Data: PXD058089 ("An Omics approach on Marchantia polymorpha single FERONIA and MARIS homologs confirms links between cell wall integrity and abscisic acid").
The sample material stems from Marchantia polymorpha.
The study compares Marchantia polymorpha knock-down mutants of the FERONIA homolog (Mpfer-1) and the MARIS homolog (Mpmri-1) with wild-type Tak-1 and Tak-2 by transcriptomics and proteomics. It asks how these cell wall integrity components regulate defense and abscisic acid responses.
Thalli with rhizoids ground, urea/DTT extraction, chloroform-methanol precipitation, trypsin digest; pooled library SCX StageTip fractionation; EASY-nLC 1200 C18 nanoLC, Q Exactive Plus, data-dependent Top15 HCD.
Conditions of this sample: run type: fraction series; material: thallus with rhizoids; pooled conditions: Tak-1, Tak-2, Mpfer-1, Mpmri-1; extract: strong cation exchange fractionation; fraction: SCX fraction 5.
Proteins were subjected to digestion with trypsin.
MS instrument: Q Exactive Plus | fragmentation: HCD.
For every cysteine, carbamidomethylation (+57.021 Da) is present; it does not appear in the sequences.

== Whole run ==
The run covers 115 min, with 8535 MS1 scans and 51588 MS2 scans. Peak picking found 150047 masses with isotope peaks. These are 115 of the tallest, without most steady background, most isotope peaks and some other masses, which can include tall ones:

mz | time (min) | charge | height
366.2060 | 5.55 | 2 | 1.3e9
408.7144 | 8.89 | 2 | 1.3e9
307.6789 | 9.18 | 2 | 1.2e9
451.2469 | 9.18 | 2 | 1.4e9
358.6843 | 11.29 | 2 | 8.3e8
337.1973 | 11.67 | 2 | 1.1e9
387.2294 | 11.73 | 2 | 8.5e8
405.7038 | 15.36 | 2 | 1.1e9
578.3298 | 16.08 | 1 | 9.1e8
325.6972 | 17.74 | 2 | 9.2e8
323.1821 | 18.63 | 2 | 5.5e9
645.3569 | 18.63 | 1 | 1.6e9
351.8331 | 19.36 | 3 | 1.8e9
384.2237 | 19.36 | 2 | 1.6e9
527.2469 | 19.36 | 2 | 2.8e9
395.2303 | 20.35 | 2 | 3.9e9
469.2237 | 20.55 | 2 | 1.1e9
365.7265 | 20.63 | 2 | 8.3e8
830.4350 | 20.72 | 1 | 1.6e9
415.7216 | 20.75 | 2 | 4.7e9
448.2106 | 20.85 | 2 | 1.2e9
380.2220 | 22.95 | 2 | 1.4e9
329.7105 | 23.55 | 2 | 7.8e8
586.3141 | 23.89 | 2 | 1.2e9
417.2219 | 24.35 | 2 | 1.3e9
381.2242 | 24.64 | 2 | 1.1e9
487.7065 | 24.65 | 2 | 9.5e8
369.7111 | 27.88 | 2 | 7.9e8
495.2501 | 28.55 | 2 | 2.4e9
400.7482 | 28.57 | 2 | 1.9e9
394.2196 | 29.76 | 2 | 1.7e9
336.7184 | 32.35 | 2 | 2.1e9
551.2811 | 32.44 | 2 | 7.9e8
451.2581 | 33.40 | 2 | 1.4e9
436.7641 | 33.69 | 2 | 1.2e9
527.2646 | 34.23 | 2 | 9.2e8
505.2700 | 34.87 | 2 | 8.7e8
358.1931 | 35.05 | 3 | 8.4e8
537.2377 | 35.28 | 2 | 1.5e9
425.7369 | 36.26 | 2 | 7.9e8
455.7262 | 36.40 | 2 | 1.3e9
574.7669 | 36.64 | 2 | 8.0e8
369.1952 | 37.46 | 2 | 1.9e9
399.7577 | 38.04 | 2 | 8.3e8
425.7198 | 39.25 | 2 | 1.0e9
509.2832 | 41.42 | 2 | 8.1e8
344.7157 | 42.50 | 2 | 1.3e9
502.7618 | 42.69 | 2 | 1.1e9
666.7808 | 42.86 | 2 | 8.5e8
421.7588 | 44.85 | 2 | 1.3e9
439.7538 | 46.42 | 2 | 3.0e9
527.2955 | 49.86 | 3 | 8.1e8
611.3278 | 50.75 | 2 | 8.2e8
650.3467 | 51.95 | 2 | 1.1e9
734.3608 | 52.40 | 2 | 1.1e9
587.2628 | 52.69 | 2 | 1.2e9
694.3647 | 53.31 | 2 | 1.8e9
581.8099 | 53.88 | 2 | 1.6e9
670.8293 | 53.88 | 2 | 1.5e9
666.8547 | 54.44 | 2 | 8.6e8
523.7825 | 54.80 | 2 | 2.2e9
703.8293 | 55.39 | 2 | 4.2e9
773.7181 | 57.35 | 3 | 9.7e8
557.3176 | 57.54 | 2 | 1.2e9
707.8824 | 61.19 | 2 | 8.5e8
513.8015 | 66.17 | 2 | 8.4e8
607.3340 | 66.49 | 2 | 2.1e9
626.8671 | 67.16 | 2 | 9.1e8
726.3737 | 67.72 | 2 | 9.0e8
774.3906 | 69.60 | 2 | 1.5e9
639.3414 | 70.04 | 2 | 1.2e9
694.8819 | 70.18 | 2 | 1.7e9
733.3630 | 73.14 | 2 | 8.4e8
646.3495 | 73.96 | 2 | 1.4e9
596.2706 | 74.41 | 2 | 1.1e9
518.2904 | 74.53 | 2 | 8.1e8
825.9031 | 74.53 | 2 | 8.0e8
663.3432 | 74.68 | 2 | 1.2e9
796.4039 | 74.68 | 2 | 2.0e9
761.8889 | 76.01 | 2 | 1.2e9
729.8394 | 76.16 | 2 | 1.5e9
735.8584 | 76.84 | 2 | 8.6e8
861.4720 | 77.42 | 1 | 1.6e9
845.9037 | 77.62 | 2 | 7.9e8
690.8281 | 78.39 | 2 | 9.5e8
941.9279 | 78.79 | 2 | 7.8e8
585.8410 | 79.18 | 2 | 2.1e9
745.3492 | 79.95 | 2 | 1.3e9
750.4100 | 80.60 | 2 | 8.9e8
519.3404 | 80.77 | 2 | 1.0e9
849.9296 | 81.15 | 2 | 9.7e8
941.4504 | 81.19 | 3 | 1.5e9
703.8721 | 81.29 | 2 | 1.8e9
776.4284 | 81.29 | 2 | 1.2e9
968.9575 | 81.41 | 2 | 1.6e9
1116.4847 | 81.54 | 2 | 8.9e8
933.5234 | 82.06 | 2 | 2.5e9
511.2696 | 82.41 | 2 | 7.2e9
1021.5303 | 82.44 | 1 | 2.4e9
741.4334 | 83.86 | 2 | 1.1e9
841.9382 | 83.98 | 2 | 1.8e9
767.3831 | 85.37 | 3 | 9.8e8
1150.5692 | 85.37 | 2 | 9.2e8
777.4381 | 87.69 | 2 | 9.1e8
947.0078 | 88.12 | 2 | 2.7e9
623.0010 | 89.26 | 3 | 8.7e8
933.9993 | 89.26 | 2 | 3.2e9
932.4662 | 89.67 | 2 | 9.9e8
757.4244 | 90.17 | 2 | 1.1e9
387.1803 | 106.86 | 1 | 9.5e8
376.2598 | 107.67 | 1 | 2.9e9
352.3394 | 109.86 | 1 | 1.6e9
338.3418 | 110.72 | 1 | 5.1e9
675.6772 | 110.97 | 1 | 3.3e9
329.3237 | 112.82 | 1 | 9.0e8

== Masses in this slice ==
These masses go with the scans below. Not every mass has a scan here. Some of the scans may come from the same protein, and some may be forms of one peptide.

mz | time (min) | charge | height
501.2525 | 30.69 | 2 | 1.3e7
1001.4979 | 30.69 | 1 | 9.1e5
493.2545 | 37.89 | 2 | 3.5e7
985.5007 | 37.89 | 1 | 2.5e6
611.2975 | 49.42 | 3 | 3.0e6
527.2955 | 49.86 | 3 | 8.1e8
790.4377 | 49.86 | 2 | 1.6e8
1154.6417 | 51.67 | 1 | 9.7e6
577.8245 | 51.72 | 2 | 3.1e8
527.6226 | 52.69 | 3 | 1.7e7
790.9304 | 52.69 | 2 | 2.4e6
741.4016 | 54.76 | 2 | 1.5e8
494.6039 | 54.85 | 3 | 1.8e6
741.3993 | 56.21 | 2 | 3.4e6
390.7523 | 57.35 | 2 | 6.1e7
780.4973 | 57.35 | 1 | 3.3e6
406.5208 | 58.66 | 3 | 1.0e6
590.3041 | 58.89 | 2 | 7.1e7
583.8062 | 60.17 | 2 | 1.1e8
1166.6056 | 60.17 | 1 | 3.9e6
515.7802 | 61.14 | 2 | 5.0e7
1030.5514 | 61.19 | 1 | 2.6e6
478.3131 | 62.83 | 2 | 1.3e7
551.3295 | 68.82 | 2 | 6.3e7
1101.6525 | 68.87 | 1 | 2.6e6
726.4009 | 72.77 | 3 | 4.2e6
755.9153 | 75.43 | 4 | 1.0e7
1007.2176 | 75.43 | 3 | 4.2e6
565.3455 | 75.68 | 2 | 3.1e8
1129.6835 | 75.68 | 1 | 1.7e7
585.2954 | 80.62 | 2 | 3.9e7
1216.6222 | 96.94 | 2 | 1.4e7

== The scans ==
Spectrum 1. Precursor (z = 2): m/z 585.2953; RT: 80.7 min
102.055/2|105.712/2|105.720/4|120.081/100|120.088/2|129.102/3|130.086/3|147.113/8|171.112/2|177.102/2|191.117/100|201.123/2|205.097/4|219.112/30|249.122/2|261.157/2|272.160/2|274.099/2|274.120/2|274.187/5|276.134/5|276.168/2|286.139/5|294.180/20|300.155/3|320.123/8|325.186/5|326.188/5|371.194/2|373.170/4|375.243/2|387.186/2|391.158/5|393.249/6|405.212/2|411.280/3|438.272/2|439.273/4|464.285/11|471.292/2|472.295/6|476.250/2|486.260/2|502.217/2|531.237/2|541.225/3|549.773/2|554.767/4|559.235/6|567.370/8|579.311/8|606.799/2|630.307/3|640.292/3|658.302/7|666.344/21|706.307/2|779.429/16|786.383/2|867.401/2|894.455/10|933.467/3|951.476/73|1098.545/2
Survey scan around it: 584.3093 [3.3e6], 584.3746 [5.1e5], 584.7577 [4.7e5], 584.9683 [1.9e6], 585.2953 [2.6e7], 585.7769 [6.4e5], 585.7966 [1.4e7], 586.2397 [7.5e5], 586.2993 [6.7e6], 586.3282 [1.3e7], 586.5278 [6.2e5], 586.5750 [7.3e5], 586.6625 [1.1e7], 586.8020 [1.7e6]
Annotation:
147.11,y1
294.18,y2
393.25,y3
464.29,y4
579.31,y5
666.34,y6
779.43,y7
894.46,y8
951.48,y9
1098.55,y10
549.77,y10(2+)
219.11,b2
276.13,b3
391.16,b4
706.31,b7
129.10,y1-18
130.09,y1-17
276.17,y2-18
933.47,y9-18
191.12,a2
171.11,AV internal
177.10,FG-28 internal
201.12,LS internal
205.10,FG internal
286.14,GDL internal
320.12,FGD internal
373.17,GDLS internal
387.19,LSDA internal
120.08,immonium F
Assignment: AFGDLSDAVFK
How sure: 0.99

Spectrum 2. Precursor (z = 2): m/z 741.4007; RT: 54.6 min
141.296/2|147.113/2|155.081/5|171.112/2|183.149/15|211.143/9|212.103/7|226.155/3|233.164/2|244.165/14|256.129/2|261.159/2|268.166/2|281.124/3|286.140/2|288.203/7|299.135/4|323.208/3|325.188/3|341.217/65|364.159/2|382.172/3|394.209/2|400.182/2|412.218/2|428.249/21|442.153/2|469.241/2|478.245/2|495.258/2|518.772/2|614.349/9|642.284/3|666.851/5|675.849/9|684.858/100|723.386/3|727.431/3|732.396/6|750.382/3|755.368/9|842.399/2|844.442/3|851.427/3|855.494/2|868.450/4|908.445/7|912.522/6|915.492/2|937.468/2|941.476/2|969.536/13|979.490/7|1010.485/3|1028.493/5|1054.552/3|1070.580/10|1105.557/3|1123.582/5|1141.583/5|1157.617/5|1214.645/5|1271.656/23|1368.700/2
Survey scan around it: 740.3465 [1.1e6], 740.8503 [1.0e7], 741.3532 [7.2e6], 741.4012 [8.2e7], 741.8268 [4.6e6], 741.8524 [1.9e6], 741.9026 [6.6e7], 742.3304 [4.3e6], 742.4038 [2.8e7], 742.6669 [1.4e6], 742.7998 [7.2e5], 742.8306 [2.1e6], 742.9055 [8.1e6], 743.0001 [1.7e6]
Annotation:
147.11,y1
244.17,y2
341.22,y3
428.25,y4
614.35,y6
727.43,y7
855.49,y8
912.52,y9
969.54,y10
1070.58,y11
1157.62,y12
1214.65,y13
1271.66,y14
1368.70,y15
684.86,y15(2+)
211.14,b2
268.17,b3
325.19,b4
412.22,b5
755.37,b9
868.45,b10
1054.55,b12
1141.58,b13
226.16,y2-18
323.21,y3-18
675.85,y15-18(2+)
394.21,b5-18
495.26,b6-18
851.43,b10-17
937.47,b11-18
1123.58,b13-18
183.15,a2
732.40,prec-18(2+)
155.08,PG internal
212.10,PGG internal
299.14,PGGS internal
400.18,PGGST internal
Assignment: LPGGSTGGQISVSPPK
How sure: 0.99

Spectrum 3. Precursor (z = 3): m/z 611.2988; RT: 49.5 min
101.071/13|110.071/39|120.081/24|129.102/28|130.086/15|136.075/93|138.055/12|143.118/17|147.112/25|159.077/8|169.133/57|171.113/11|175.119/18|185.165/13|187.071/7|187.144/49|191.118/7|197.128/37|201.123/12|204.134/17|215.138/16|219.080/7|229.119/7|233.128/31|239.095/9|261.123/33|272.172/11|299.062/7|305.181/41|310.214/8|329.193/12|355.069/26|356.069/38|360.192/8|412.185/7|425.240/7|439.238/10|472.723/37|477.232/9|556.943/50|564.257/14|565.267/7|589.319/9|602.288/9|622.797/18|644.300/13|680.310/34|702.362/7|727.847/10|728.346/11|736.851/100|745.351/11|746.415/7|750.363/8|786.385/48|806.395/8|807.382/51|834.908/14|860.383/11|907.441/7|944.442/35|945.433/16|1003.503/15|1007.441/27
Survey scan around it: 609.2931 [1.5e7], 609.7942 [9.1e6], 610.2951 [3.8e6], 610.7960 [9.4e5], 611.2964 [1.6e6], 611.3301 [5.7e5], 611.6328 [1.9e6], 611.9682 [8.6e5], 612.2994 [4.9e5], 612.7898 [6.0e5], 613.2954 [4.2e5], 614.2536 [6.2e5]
Annotation:
147.11,y1
204.13,y2
305.18,y3
477.23,y5
564.26,y6
750.36,y8
807.38,y9
944.44,y10
472.72,y10(2+)
622.80,y13(2+)
680.31,y14(2+)
736.85,y15(2+)
786.39,y16(2+)
834.91,y17(2+)
556.94,y17(3+)
261.12,b2
360.19,b3
129.10,y1-18
130.09,y1-17
727.85,y15-18(2+)
233.13,a2
159.08,TG internal
169.13,PV-28 internal
197.13,PV internal
201.12,ID-28 internal
229.12,ID internal
310.21,PVI internal
425.24,PVID internal
110.07,immonium H
136.08,immonium Y
728.35,y15-18(2+) isotope
Assignment: YPVIDNSVHGSVSGDTGK
How sure: 0.99

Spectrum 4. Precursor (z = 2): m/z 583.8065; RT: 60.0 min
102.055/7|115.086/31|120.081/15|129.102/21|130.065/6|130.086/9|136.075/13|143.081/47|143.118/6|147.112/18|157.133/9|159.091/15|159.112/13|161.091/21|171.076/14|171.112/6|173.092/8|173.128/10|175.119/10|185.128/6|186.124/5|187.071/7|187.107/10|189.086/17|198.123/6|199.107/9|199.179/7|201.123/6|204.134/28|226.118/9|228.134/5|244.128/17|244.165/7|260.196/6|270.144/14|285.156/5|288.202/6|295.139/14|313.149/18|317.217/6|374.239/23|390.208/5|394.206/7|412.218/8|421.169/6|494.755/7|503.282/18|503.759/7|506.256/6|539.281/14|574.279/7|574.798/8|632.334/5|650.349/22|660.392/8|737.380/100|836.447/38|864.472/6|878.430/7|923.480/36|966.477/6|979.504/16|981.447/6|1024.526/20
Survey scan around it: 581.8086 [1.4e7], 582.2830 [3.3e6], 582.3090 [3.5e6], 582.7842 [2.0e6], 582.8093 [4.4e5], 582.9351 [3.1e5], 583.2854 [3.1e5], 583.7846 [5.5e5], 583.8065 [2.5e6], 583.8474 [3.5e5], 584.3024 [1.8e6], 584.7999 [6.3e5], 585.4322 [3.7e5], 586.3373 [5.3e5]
Annotation:
147.11,y1
204.13,y2
317.22,y3
374.24,y4
503.28,y5
650.35,y6
737.38,y7
836.45,y8
923.48,y9
1024.53,y10
143.08,b2
244.13,b3
129.10,y1-18
130.09,y1-17
186.12,y2-18
187.11,y2-17
632.33,y6-18
503.76,y10-18(2+)
539.28,y11-18(2+)
226.12,b3-18
313.15,b4-18
412.22,b5-18
115.09,a2
574.80,prec-18(2+)
143.12,GL-28 internal
161.09,TS-28 internal
171.08,TS-18 internal
171.11,GL internal
173.09,AT internal
187.07,EG internal
189.09,TS internal
228.13,GLG internal
421.17,SFEG internal
102.06,immonium E
120.08,immonium F
Assignment: AATSVSFEGLGK
How sure: 0.99

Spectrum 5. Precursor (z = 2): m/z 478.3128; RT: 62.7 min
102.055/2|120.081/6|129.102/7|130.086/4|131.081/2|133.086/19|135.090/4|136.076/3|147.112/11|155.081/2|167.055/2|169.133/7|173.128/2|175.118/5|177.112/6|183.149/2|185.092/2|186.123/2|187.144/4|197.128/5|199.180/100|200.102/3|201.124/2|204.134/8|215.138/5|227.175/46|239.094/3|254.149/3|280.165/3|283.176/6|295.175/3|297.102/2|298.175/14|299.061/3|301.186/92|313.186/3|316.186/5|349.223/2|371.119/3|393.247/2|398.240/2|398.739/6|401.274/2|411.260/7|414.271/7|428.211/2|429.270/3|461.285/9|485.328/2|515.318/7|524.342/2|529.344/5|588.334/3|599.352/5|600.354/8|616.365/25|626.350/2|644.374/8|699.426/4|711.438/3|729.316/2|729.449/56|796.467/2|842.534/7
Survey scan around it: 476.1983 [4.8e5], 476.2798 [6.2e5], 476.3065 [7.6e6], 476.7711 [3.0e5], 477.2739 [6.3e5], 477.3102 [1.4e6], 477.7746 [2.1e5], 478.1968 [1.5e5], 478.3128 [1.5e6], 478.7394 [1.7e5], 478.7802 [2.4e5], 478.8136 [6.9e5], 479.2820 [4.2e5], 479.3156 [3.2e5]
Annotation:
147.11,y1
204.13,y2
301.19,y3
414.27,y4
515.32,y5
616.37,y6
729.45,y7
842.53,y8
227.18,b2
129.10,y1-18
130.09,y1-17
186.12,y2-18
283.18,y3-18
711.44,y7-18
524.34,b5-18
199.18,a2
155.08,PG internal
187.14,IT-28 internal
197.13,IT-18 internal
215.14,IT internal
298.18,ITT-18 internal
316.19,ITT internal
429.27,IITT internal
Assignment: IIITTLPGK
How sure: 0.99

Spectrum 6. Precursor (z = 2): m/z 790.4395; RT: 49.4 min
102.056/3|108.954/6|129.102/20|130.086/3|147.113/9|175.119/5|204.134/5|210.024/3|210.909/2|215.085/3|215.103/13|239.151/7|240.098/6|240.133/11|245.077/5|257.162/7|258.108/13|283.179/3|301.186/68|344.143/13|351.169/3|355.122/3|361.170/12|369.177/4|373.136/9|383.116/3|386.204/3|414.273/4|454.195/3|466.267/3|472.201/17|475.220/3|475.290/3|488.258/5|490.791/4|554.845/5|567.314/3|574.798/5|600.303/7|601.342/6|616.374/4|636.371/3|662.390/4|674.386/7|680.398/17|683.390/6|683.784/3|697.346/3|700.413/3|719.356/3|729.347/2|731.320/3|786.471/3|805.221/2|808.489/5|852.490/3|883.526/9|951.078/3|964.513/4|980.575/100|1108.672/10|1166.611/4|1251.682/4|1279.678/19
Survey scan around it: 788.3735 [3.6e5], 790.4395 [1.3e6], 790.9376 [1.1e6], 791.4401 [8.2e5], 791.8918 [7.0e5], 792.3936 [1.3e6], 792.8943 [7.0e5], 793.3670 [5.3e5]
Annotation:
147.11,y1
204.13,y2
301.19,y3
414.27,y4
616.37,y6
786.47,y8
883.53,y9
980.58,y10
490.79,y10(2+)
1108.67,y11
554.85,y11(2+)
683.39,y13(2+)
215.10,b2
344.14,b3
472.20,b4
600.30,b5
697.35,b6
964.51,b9
1166.61,b11
1279.68,b12
129.10,y1-18
130.09,y1-17
283.18,y3-18
674.39,y13-18(2+)
454.20,b4-18
574.80,b11-18(2+)
240.10,EQ-18 internal
245.08,DE internal
257.16,QK internal
258.11,EQ internal
355.12,DEQ-18 internal
373.14,DEQ internal
386.20,EQK internal
466.27,PPGIT internal
567.31,PPGITT internal
102.06,immonium E
Assignment: VDEQKPPGITTLPGK
How sure: 0.99

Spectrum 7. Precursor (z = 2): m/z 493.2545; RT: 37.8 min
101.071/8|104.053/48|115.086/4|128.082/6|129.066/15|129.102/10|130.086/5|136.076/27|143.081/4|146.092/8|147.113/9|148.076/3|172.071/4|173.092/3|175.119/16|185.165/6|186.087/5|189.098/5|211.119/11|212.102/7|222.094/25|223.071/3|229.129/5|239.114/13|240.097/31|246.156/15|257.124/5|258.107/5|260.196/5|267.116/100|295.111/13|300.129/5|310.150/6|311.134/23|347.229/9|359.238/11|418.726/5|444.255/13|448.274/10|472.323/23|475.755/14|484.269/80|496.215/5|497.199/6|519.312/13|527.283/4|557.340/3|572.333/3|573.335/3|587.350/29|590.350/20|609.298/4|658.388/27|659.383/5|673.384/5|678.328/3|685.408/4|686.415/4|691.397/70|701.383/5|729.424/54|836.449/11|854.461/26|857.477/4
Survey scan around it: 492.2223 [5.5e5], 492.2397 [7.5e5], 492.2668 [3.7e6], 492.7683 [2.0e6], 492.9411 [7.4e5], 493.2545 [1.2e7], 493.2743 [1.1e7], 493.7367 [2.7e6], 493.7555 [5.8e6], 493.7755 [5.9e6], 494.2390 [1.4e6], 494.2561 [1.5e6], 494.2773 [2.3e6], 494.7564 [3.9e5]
Annotation:
147.11,y1
260.20,y2
347.23,y3
448.27,y4
519.31,y5
590.35,y6
691.40,y7
854.46,y8
295.11,b2
129.10,y1-18
130.09,y1-17
673.38,y7-18
836.45,y8-18
418.73,y8-18(2+)
267.12,a2
115.09,AA-28 internal
143.08,AA internal
173.09,TA internal
104.05,immonium M
136.08,immonium Y
Assignment: MYTAATSLK
How sure: 0.99
Probably co-isolated: QQAADLIAR, 2+, precursor 493.27. Ions: y1 175.12, y2 246.16, b2 257.12, y3 359.24, y4 472.32, y5 587.35, y6 658.39, y7 729.42, y8 857.48

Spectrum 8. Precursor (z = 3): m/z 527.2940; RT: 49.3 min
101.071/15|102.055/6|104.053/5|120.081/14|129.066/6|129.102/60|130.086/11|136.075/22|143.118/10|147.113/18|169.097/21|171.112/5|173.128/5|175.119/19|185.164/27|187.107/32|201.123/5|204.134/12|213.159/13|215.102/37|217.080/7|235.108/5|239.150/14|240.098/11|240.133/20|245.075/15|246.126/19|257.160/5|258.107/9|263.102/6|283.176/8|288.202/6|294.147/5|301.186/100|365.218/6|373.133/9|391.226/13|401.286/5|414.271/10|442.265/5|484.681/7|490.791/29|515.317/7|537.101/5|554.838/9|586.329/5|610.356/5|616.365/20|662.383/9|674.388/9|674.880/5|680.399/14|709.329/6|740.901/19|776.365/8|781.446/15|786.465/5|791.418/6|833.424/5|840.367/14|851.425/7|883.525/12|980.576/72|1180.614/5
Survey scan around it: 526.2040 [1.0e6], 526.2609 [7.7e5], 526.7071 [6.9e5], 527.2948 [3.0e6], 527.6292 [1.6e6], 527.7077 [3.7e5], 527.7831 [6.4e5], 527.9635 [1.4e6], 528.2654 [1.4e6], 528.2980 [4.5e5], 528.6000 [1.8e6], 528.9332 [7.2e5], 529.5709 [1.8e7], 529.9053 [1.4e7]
Same neutral mass as scan 6, in a different charge state and at about the same time. Shared peaks include scan 6's y3, y4, y6, y8, y9, y10, y10(2+) and y11(2+).
Annotation:
147.11,y1
204.13,y2
301.19,y3
414.27,y4
515.32,y5
616.37,y6
786.47,y8
883.53,y9
442.27,y9(2+)
980.58,y10
490.79,y10(2+)
554.84,y11(2+)
740.90,y14(2+)
215.10,b2
851.43,b8
129.10,y1-18
130.09,y1-17
283.18,y3-18
610.36,y12-17(2+)
674.39,y13-18(2+)
674.88,y13-17(2+)
187.11,a2
143.12,GI-28 internal
171.11,GI internal
217.08,DE-28 internal
240.10,EQ-18 internal
245.08,DE internal
257.16,QK internal
258.11,EQ internal
365.22,PPGI internal
373.13,DEQ internal
101.07,immonium Q
102.06,immonium E
Assignment: VDEQKPPGITTLPGK
How sure: 0.99

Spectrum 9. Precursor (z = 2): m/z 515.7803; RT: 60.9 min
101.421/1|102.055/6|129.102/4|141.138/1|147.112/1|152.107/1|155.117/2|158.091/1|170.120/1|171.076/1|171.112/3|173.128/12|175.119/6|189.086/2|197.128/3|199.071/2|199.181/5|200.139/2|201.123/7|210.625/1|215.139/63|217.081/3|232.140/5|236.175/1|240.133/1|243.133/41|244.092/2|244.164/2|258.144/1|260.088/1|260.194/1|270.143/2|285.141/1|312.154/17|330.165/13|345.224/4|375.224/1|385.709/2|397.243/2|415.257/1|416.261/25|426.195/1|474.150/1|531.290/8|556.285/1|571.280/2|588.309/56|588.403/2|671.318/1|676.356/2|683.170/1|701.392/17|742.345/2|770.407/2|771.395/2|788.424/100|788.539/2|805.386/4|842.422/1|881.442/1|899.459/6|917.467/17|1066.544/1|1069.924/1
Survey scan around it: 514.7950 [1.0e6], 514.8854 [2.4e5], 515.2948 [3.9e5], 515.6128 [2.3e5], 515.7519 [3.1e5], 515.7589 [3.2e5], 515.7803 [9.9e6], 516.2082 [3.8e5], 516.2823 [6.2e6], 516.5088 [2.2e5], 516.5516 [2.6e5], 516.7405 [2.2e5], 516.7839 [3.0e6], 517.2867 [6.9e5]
Annotation:
175.12,y1
232.14,y2
345.22,y3
416.26,y4
531.29,y5
588.31,y6
701.39,y7
788.42,y8
917.47,y9
243.13,b2
330.17,b3
158.09,y1-17
571.28,y6-17
770.41,y8-18
771.40,y8-17
385.71,y8-18(2+)
899.46,y9-18
312.15,b3-18
215.14,a2
171.11,LG internal
173.13,SL-28 internal
189.09,ES-28 internal
199.07,ES-18 internal
201.12,SL internal
217.08,ES internal
240.13,SLG-18 internal
244.09,GDA internal
258.14,SLG internal
102.06,immonium E
Assignment: LESLGDALGR
How sure: 0.99

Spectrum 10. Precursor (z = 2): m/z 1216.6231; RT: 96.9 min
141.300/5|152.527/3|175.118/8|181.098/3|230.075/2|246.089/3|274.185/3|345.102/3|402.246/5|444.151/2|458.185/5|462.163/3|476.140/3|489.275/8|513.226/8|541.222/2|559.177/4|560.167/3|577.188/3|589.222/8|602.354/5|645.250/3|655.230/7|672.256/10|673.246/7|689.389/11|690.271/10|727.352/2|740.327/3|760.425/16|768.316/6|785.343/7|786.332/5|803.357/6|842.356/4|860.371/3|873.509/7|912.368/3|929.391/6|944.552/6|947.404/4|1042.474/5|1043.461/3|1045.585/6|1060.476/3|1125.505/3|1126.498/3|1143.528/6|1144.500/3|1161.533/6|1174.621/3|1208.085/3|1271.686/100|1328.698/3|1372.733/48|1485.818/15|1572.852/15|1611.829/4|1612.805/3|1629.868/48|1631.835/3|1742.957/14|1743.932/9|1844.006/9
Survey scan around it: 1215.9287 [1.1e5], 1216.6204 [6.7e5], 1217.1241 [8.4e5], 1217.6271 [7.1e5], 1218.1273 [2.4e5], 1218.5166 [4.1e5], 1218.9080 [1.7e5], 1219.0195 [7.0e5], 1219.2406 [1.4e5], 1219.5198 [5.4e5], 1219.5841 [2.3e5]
Annotation:
175.12,y1
274.19,y2
402.25,y4
489.28,y5
602.35,y6
689.39,y7
760.43,y8
873.51,y9
944.55,y10
1045.59,y11
1174.62,y12
1271.69,y13
1372.73,y14
1485.82,y15
1572.85,y16
1629.87,y17
1742.96,y18
1844.01,y19
458.19,b4
589.22,b5
690.27,b6
803.36,b7
860.37,b8
947.40,b9
1060.48,b10
1161.53,b11
672.26,b6-18
673.25,b6-17
785.34,b7-18
786.33,b7-17
842.36,b8-18
929.39,b9-18
1042.47,b10-18
1043.46,b10-17
1143.53,b11-18
1144.50,b11-17
1208.09,prec-17(2+)
230.08,DN internal
246.09,NM internal
345.10,DDN internal
462.16,DNMT internal
476.14,DDNM internal
Assignment: LDDNMTLGSLTPETAIASLSGAVR
How sure: 0.99

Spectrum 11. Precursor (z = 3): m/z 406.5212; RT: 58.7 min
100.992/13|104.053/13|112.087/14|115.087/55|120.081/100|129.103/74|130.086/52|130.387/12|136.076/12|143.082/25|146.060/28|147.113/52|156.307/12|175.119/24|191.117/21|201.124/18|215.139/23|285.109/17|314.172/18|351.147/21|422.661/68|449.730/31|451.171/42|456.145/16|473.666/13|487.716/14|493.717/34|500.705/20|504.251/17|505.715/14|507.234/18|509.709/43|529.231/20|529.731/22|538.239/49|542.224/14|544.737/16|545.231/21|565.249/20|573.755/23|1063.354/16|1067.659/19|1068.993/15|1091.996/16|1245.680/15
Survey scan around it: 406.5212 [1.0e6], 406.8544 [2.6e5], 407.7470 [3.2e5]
Annotation:
147.11,y1
487.72,y9(2+)
538.24,y10(2+)
573.76,y11(2+)
143.08,b2
129.10,y1-18
130.09,y1-17
529.23,y10-18(2+)
529.73,y10-17(2+)
565.25,y11-17(2+)
115.09,a2
120.08,immonium F
Assignment: AATSVNFDGLGK + a calcium ion in place of two protons (+37.947 Da) (site open)
How sure: 0.40
Next best: none of these (0.60)

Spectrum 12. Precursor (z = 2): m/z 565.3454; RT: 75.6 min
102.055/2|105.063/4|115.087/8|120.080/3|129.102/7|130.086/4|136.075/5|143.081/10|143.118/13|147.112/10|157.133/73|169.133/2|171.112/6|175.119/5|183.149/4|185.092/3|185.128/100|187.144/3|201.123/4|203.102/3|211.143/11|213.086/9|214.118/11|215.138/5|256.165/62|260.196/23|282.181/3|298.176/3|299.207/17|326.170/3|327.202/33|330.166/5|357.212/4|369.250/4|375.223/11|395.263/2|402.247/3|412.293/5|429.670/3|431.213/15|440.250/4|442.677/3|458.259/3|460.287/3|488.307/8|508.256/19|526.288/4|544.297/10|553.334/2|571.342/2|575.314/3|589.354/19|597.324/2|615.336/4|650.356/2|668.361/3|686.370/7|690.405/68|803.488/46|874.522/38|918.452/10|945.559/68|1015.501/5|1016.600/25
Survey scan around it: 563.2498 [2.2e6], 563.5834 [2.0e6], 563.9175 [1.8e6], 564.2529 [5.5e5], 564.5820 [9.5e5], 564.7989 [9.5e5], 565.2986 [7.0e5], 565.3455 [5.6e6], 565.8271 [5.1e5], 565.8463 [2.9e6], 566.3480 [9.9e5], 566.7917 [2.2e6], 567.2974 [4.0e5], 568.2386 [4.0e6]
Annotation:
147.11,y1
260.20,y2
375.22,y3
488.31,y4
589.35,y5
690.41,y6
803.49,y7
402.25,y7(2+)
874.52,y8
945.56,y9
1016.60,y10
185.13,b2
256.17,b3
327.20,b4
129.10,y1-18
130.09,y1-17
357.21,y3-18
571.34,y5-18
157.13,a2
299.21,a4
115.09,AA-28 internal
143.08,AA internal
185.09,TT-18 internal
187.14,IT-28 internal
203.10,TT internal
214.12,AAA internal
215.14,IT internal
330.17,TLD internal
431.21,TTLD internal
Assignment: LAAAITTLDIK
How sure: 0.99

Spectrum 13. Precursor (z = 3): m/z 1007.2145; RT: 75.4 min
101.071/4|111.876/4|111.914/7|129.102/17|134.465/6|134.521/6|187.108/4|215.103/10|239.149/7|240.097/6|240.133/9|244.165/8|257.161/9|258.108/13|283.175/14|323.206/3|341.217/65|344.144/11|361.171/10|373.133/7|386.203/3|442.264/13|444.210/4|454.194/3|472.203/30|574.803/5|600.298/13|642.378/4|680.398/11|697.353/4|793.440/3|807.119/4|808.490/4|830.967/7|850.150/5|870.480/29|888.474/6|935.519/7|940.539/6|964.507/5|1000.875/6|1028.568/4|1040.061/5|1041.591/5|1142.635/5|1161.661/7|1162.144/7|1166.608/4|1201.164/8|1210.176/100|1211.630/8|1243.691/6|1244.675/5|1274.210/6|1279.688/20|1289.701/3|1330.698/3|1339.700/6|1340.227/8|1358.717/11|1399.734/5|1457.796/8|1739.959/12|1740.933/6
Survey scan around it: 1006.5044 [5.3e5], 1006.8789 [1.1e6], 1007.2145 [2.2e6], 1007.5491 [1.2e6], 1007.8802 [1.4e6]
Annotation:
244.17,y2
341.22,y3
442.26,y4
642.38,y6
940.54,y9
1041.59,y10
1142.64,y11
1243.69,y12
1358.72,y13
1457.80,y14
793.44,y15(2+)
1739.96,y17
870.48,y17(2+)
1161.66,y23(2+)
1210.18,y24(2+)
1274.21,y25(2+)
935.52,y27(3+)
215.10,b2
344.14,b3
472.20,b4
600.30,b5
697.35,b6
964.51,b9
1166.61,b11
1279.69,b12
830.97,b16(2+)
888.47,b17(2+)
1040.06,b20(2+)
1339.70,b26(2+)
129.10,y1-18
323.21,y3-18
1201.16,y24-18(2+)
454.19,b4-18
574.80,b11-18(2+)
1330.70,b26-18(2+)
187.11,a2
444.21,a4
1000.88,prec-18(3+)
240.10,EQ-18 internal
257.16,QK internal
258.11,EQ internal
283.18,PGK internal
361.17,TTTG internal
373.13,DEQ internal
386.20,EQK internal
101.07,immonium Q
Assignment: VDEQKPPGITTLPGKVDTTTGQITVTPPK with an M+1 precursor
How sure: 0.99

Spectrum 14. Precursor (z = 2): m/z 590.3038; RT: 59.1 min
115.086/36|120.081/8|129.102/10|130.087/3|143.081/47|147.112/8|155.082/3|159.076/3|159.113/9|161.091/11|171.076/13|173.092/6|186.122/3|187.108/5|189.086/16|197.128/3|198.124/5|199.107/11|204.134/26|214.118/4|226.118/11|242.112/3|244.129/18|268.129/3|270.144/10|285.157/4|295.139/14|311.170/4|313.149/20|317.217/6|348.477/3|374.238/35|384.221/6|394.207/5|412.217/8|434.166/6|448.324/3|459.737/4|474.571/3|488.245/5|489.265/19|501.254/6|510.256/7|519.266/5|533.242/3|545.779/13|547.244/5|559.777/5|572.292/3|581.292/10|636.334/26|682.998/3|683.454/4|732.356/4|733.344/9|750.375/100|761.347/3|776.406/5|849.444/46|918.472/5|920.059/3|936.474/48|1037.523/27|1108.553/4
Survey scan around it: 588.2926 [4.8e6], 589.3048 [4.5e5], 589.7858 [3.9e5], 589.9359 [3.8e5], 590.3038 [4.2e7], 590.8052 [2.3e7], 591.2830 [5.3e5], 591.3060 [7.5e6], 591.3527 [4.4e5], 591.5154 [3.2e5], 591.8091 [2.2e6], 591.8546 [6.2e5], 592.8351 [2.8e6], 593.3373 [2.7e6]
Annotation:
147.11,y1
204.13,y2
317.22,y3
374.24,y4
489.27,y5
636.33,y6
750.38,y7
849.44,y8
936.47,y9
1037.52,y10
519.27,y10(2+)
1108.55,y11
143.08,b2
244.13,b3
129.10,y1-18
130.09,y1-17
186.12,y2-18
187.11,y2-17
733.34,y7-17
918.47,y9-18
459.74,y9-18(2+)
510.26,y10-18(2+)
545.78,y11-18(2+)
226.12,b3-18
313.15,b4-18
412.22,b5-18
115.09,a2
581.29,prec-18(2+)
155.08,AT-18 internal
161.09,TS-28 internal
171.08,TS-18 internal
173.09,AT internal
189.09,TS internal
214.12,VN internal
434.17,NFDG internal
120.08,immonium F
Assignment: AATSVNFDGLGK
How sure: 0.99

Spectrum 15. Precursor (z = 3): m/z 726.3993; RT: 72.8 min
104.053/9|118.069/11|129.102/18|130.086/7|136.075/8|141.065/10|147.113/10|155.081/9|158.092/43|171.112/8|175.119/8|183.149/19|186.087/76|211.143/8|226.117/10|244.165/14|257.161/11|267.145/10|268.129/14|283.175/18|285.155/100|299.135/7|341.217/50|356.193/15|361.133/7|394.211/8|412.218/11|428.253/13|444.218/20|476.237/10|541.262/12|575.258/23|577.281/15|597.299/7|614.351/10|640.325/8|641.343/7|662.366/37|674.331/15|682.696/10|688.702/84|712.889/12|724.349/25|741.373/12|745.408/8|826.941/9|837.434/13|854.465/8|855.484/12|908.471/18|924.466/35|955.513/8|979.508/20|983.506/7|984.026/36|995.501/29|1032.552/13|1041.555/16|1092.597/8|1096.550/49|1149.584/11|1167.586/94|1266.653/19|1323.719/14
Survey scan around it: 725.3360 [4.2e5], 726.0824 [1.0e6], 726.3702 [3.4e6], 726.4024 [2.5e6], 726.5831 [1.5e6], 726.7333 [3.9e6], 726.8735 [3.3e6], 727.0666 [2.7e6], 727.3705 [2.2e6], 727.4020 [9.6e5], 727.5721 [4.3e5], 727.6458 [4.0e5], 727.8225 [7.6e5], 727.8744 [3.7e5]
Annotation:
147.11,y1
244.17,y2
341.22,y3
171.11,y3(2+)
428.25,y4
614.35,y6
855.48,y9
1041.56,y11
1323.72,y14
662.37,y14(2+)
712.89,y15(2+)
826.94,y17(2+)
955.51,y20(2+)
984.03,y21(2+)
1032.55,y22(2+)
688.70,y22(3+)
211.14,b2
412.22,b5
854.47,b9
129.10,y1-18
130.09,y1-17
394.21,b5-18
183.15,a2
283.18,PGK internal
299.14,PGGS internal
541.26,PGGSIE internal
Assignment: LPGGSIEVTPGKGEGAISVSPPK
How sure: 0.99
Probably co-isolated: NAVATASIFTAEEK, 2+, precursor 726.37. Ions: b2 186.09, b3 285.16, b4 356.19, y4 476.24, y5 577.28, y6 724.35, y7 837.43, y8 924.47, y9 995.50, y10 1096.55, y11 1167.59, y12 1266.65

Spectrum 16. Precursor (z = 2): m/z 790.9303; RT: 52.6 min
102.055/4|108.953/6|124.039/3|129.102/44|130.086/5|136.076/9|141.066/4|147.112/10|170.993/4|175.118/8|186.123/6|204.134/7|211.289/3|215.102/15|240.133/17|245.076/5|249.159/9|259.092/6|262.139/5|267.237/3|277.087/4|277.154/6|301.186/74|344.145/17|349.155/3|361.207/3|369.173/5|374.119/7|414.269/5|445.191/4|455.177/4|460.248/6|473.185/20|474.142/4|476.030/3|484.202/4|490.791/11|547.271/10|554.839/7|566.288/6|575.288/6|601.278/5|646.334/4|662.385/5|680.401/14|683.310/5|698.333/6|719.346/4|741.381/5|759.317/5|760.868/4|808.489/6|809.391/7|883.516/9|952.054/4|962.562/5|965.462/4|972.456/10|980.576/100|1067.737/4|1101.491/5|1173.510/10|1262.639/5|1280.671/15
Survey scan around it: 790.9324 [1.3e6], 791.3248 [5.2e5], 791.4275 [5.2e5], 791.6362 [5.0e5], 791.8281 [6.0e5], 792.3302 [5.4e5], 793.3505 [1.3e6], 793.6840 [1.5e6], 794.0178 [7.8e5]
Relative to scan 6, the neutral mass is about 0.98 Da heavier. Shared peaks include that scan's y1, y2, y3, y4, y9, y10, y10(2+) and y11(2+). Shifted by that mass: that scan's b4 to 473.19, b5 to 601.28, b6 to 698.33, b12 to 1280.67.
Annotation:
147.11,y1
204.13,y2
301.19,y3
414.27,y4
883.52,y9
980.58,y10
490.79,y10(2+)
554.84,y11(2+)
215.10,b2
344.15,b3
473.19,b4
601.28,b5
698.33,b6
1280.67,b12
129.10,y1-18
130.09,y1-17
186.12,y2-18
962.56,y10-18
455.18,b4-18
575.29,b11-18(2+)
445.19,a4
245.08,DE internal
259.09,EQ[+0.9840] internal
374.12,DEQ[+0.9840] internal
102.06,immonium E
Assignment: VDEQ[+0.9840]KPPGITTLPGK
How sure: 0.99

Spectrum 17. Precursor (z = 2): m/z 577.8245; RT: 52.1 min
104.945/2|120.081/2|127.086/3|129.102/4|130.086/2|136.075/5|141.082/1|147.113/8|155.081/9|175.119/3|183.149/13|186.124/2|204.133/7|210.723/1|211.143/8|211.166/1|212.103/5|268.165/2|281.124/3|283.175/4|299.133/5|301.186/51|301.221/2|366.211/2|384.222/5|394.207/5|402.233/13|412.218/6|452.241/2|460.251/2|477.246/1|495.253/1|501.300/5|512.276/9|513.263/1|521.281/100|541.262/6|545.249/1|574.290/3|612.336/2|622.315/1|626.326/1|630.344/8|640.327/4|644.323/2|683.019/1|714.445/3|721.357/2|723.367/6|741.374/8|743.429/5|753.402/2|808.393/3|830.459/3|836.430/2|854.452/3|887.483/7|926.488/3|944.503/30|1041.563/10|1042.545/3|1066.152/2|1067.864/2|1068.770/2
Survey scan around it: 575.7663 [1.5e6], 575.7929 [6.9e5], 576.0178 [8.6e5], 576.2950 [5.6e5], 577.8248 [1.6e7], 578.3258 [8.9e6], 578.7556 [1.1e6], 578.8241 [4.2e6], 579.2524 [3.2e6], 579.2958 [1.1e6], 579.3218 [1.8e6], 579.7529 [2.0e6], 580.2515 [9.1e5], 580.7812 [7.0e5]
Compared with scan 15, this peptide measures about 1022.54 Da lighter. Recurring here: that scan's b2, b5, b9 and y1. Moved by the same mass, divided by the ion's charge: scan 15's y14 to 301.19 (y3 here), y22(2+) to 521.28 (y11(2+) here).
Annotation:
147.11,y1
204.13,y2
301.19,y3
402.23,y4
501.30,y5
630.34,y6
743.43,y7
830.46,y8
887.48,y9
944.50,y10
1041.56,y11
521.28,y11(2+)
211.14,b2
268.17,b3
412.22,b5
854.45,b9
129.10,y1-18
130.09,y1-17
186.12,y2-18
283.18,y3-18
384.22,y4-18
612.34,y6-18
926.49,y10-18
512.28,y11-18(2+)
394.21,b5-18
183.15,a2
127.09,PG-28 internal
155.08,PG internal
212.10,PGG internal
299.13,PGGS internal
541.26,PGGSIE internal
Assignment: LPGGSIEVTPGK
How sure: 0.99

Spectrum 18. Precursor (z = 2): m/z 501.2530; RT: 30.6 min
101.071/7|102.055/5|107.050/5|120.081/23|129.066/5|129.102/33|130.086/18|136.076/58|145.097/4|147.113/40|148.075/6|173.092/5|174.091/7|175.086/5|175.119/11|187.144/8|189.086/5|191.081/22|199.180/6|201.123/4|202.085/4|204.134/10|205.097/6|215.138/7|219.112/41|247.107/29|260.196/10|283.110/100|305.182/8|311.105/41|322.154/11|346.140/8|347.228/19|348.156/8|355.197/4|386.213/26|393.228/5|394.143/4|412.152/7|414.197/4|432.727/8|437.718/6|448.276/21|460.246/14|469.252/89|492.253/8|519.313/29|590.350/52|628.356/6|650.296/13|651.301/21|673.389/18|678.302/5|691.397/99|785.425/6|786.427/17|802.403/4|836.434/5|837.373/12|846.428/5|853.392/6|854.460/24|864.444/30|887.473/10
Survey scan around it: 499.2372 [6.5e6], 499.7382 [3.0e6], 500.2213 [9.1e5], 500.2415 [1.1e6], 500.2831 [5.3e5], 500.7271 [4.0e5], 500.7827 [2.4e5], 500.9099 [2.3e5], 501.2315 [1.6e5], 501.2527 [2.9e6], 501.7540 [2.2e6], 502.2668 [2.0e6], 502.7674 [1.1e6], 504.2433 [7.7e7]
Compared with scan 7, this peptide measures about 16.00 Da heavier. Shared peaks include that scan's y1, y2, y3, y4, y5, y6, y7 and y8. Moved by the same mass: scan 7's b2 to 311.11.
Annotation:
147.11,y1
260.20,y2
347.23,y3
448.28,y4
519.31,y5
590.35,y6
691.40,y7
854.46,y8
311.11,b2
412.15,b3
129.10,y1-18
130.09,y1-17
673.39,y7-18
247.11,b2-64
348.16,b3-64
394.14,b3-18
837.37,b8-18
283.11,a2
469.25,prec-64(2+)
145.10,TA-28 internal
173.09,TA internal
189.09,TS internal
201.12,SL internal
136.08,immonium Y
Assignment: M[+15.9949]YTAATSLK
How sure: 0.99

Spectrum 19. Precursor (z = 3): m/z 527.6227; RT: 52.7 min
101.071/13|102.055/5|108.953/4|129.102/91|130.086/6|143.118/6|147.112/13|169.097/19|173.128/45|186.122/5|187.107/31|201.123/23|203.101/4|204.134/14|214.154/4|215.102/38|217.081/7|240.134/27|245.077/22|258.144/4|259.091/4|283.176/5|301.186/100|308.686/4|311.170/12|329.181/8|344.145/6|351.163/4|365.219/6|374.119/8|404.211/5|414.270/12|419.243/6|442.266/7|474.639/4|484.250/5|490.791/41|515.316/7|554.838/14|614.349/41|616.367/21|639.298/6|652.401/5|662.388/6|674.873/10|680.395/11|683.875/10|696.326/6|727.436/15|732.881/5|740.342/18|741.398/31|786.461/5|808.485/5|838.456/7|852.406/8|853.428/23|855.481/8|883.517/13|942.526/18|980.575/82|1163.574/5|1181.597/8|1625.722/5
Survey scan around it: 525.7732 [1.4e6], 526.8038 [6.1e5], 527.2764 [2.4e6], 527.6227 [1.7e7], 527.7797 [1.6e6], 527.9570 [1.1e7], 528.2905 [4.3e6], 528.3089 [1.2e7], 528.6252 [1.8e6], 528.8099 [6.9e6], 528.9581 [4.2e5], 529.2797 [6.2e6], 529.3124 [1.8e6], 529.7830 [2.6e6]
Same neutral mass as scan 16, in a different charge state and at about the same time. The peaks in common include scan 16's y1, y2, y3, y4, y9, y10, y10(2+) and y11(2+).
Annotation:
147.11,y1
204.13,y2
301.19,y3
414.27,y4
515.32,y5
616.37,y6
308.69,y6(2+)
883.52,y9
442.27,y9(2+)
980.58,y10
490.79,y10(2+)
554.84,y11(2+)
683.88,y13(2+)
741.40,y14(2+)
215.10,b2
344.15,b3
852.41,b8
129.10,y1-18
130.09,y1-17
186.12,y2-18
283.18,y3-18
674.87,y13-18(2+)
732.88,y14-17(2+)
187.11,a2
203.10,TT internal
217.08,DE-28 internal
245.08,DE internal
258.14,Q[+0.9840]K internal
259.09,EQ[+0.9840] internal
365.22,PPGI internal
374.12,DEQ[+0.9840] internal
102.06,immonium E
Assignment: VDEQ[+0.9840]KPPGITTLPGK
How sure: 0.99

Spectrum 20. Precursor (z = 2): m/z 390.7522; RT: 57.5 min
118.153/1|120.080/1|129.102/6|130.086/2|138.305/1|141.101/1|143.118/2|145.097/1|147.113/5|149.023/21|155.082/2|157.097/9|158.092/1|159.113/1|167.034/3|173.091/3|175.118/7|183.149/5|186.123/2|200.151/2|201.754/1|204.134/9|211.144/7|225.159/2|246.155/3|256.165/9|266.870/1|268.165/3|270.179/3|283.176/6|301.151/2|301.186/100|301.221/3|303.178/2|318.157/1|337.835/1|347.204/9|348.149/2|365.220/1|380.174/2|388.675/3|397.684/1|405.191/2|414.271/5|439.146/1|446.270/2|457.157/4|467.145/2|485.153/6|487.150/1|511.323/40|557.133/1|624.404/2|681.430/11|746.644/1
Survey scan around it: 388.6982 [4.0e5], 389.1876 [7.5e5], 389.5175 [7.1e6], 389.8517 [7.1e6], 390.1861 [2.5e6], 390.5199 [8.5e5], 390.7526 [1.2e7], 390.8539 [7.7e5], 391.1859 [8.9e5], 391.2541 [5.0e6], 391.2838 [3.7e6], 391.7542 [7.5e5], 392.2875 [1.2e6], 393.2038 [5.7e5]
Annotation:
147.11,y1
204.13,y2
301.19,y3
414.27,y4
511.32,y5
256.17,y5(2+)
624.40,y6
681.43,y7
157.10,b2
270.18,b3
130.09,y1-17
186.12,y2-18
283.18,y3-18
129.10,a2
155.08,PG internal
183.15,IP-28 internal
211.14,IP internal
268.17,GIP internal
365.22,PLPG internal
Assignment: VGIPLPGK
How sure: 0.99

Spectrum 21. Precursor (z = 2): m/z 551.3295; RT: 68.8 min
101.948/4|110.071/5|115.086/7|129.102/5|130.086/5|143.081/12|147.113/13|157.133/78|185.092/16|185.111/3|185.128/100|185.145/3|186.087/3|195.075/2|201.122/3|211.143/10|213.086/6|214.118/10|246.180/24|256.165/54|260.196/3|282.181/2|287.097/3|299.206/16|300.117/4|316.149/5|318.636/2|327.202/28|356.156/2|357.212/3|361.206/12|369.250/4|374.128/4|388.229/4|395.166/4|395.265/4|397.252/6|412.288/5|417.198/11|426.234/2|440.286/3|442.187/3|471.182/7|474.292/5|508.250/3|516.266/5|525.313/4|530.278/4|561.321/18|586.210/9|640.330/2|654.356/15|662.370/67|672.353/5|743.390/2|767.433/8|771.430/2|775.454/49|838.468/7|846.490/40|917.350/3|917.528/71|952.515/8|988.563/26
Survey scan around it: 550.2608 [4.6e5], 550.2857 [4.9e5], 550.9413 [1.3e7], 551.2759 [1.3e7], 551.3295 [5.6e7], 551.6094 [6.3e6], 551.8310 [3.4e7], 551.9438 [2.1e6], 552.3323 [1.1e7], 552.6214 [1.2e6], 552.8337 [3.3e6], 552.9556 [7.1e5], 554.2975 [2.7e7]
Annotation:
147.11,y1
246.18,y2
361.21,y3
474.29,y4
561.32,y5
662.37,y6
775.45,y7
388.23,y7(2+)
846.49,y8
917.53,y9
988.56,y10
185.13,b2
256.17,b3
327.20,b4
440.29,b5
129.10,y1-18
130.09,y1-17
838.47,b9-18
157.13,a2
299.21,a4
412.29,a5
115.09,AA-28 internal
143.08,AA internal
201.12,SL internal
214.12,AAA internal
316.15,SLD internal
357.21,AAIT internal
417.20,TSLD internal
Assignment: LAAAITSLDVK
How sure: 0.99
Probably co-isolated: DPSGNDINALEQHIK, 3+, precursor 550.94. Ions: b2 213.09, y2 260.20, b3 300.12, y3 397.25, b5 471.18, y4 525.31, b6 586.21, y5 654.36, y6 767.43, y8 952.52

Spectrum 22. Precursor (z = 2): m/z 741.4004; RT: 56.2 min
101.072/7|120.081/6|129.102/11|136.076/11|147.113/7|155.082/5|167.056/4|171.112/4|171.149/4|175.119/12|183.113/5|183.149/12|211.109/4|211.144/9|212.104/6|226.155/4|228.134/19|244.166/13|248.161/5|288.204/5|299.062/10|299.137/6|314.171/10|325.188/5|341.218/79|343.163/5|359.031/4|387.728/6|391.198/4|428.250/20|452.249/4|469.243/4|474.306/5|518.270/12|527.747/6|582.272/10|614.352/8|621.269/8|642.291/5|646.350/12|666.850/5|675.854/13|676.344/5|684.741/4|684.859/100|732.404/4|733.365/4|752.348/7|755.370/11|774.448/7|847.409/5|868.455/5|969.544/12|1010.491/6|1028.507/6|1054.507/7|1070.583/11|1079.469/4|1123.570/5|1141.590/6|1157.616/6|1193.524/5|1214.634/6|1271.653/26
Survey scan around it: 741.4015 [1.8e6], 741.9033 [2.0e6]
The same precursor as scan 2, but 2 min later. Recurring here: scan 2's y4, y6, y10, y11, y12, y13, y14 and y15(2+).
Annotation:
147.11,y1
244.17,y2
341.22,y3
428.25,y4
614.35,y6
969.54,y10
1070.58,y11
1157.62,y12
1214.63,y13
1271.65,y14
684.86,y15(2+)
211.14,b2
325.19,b4
755.37,b9
868.46,b10
1141.59,b13
129.10,y1-18
226.16,y2-18
675.85,y15-18(2+)
676.34,y15-17(2+)
1123.57,b13-18
183.15,a2
732.40,prec-18(2+)
155.08,PG internal
212.10,PGG internal
299.14,PGGS internal
101.07,immonium Q
Assignment: LPGGSTGGQISVSPPK
How sure: 0.99

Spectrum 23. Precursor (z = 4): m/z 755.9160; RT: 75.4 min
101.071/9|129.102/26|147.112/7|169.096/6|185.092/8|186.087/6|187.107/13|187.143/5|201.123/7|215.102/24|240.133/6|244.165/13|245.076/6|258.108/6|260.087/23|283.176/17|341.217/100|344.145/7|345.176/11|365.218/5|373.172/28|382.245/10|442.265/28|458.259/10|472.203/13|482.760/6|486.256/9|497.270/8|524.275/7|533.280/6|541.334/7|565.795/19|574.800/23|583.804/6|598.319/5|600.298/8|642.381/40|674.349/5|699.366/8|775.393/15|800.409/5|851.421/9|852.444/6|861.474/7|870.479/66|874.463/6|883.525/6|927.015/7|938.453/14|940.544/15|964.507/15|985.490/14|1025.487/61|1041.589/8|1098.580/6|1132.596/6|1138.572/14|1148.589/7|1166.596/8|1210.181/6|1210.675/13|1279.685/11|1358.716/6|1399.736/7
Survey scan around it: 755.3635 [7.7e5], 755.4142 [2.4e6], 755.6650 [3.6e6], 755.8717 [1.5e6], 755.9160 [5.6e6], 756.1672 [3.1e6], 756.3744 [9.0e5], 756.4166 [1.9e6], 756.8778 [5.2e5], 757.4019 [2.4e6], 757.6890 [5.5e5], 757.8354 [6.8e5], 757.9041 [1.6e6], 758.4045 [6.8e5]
Annotation:
147.11,y1
244.17,y2
341.22,y3
442.27,y4
541.33,y5
642.38,y6
883.53,y8
940.54,y9
1041.59,y10
1358.72,y13
870.48,y17(2+)
927.02,y18(2+)
1210.18,y24(2+)
215.10,b2
344.15,b3
472.20,b4
600.30,b5
851.42,b8
964.51,b9
482.76,b9(2+)
533.28,b10(2+)
1166.60,b11
583.80,b11(2+)
1279.69,b12
1132.60,b22(2+)
129.10,y1-18
861.47,y17-18(2+)
524.28,b10-18(2+)
1148.59,b11-18
574.80,b11-18(2+)
187.11,a2
186.09,GQ internal
201.12,TV internal
245.08,DE internal
258.11,EQ internal
283.18,PGK internal
365.22,PPGI internal
382.25,PGKV internal
497.27,PGKVD internal
598.32,PGKVDT internal
101.07,immonium Q
1210.68,y24(2+) isotope
Assignment: VDEQKPPGITTLPGKVDTTTGQITVTPPK with an M+2 precursor
How sure: 0.99

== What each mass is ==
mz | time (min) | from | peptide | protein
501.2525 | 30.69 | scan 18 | M[+15.9949]YTAATSLK | Uncharacterized protein (A0AAF6B2I9)
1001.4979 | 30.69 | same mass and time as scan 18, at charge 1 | M[+15.9949]YTAATSLK | Uncharacterized protein (A0AAF6B2I9)
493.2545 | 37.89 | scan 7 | MYTAATSLK | Uncharacterized protein (A0AAF6B2I9)
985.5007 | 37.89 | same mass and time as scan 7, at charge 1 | MYTAATSLK | Uncharacterized protein (A0AAF6B2I9)
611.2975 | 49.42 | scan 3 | YPVIDNSVHGSVSGDTGK | Uncharacterized protein (A0AAF6B2I9)
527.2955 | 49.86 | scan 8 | VDEQKPPGITTLPGK | Uncharacterized protein (A0AAF6B2I9)
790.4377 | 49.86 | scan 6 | VDEQKPPGITTLPGK | Uncharacterized protein (A0AAF6B2I9)
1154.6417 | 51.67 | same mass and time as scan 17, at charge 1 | LPGGSIEVTPGK | Uncharacterized protein (A0AAF6B2I9)
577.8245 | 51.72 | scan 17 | LPGGSIEVTPGK | Uncharacterized protein (A0AAF6B2I9)
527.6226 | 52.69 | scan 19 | VDEQ[+0.9840]KPPGITTLPGK | Uncharacterized protein (A0AAF6B2I9)
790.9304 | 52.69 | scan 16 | VDEQ[+0.9840]KPPGITTLPGK | Uncharacterized protein (A0AAF6B2I9)
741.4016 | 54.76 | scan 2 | LPGGSTGGQISVSPPK | Uncharacterized protein (A0AAF6B2I9)
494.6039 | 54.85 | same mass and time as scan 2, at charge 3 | LPGGSTGGQISVSPPK | Uncharacterized protein (A0AAF6B2I9)
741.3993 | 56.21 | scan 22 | LPGGSTGGQISVSPPK | Uncharacterized protein (A0AAF6B2I9)
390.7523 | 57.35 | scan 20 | VGIPLPGK | Uncharacterized protein (A0AAF6B2I9)
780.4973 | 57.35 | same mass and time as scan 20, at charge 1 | VGIPLPGK | Uncharacterized protein (A0AAF6B2I9)
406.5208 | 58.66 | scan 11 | AATSVNFDGLGK with a calcium ion in place of two protons (+37.947 Da); the site is not settled (only a guess) | Uncharacterized protein (A0AAF6B2I9), if the peptide is right
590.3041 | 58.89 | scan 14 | AATSVNFDGLGK | Uncharacterized protein (A0AAF6B2I9)
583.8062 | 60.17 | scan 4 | AATSVSFEGLGK | Uncharacterized protein (A0AAF6B2I9)
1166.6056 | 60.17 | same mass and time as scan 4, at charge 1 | AATSVSFEGLGK | Uncharacterized protein (A0AAF6B2I9)
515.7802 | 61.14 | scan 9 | LESLGDALGR | Uncharacterized protein (A0AAF6B2I9)
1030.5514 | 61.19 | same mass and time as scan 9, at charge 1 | LESLGDALGR | Uncharacterized protein (A0AAF6B2I9)
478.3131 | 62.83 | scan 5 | IIITTLPGK | Uncharacterized protein (A0AAF6B2I9)
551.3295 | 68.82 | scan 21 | LAAAITSLDVK | Uncharacterized protein (A0AAF6B2I9)
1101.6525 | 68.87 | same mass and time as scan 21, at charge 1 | LAAAITSLDVK | Uncharacterized protein (A0AAF6B2I9)
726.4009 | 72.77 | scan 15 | LPGGSIEVTPGKGEGAISVSPPK | Uncharacterized protein (A0AAF6B2I9)
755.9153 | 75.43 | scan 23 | VDEQKPPGITTLPGKVDTTTGQITVTPPK with an M+2 precursor | Uncharacterized protein (A0AAF6B2I9)
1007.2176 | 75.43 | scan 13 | VDEQKPPGITTLPGKVDTTTGQITVTPPK with an M+1 precursor | Uncharacterized protein (A0AAF6B2I9)
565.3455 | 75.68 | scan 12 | LAAAITTLDIK | Uncharacterized protein (A0AAF6B2I9)
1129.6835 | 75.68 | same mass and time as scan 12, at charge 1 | LAAAITTLDIK | Uncharacterized protein (A0AAF6B2I9)
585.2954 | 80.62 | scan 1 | AFGDLSDAVFK | Uncharacterized protein (A0AAF6B2I9)
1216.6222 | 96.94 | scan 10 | LDDNMTLGSLTPETAIASLSGAVR | Uncharacterized protein (A0AAF6B2I9)

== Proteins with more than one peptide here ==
- Scans 1, 2, 3, 4, 5, 6, 7, 8, 9, 10, 12, 13, 14, 15, 16, 17, 18, 19, 20, 21, 22 and 23: 16 peptides of Uncharacterized protein (Mp_3g19350, A0AAF6B2I9). These scans cover residues 334-357, 703-711, 862-879, 1084-1094, 1121-1144, 1205-1233, 1310-1321, 1432-1442, 1469-1492, 1997-2019, 2617-2639 and 2740-2749 of its 3118 residues. Scan 11 may belong here too.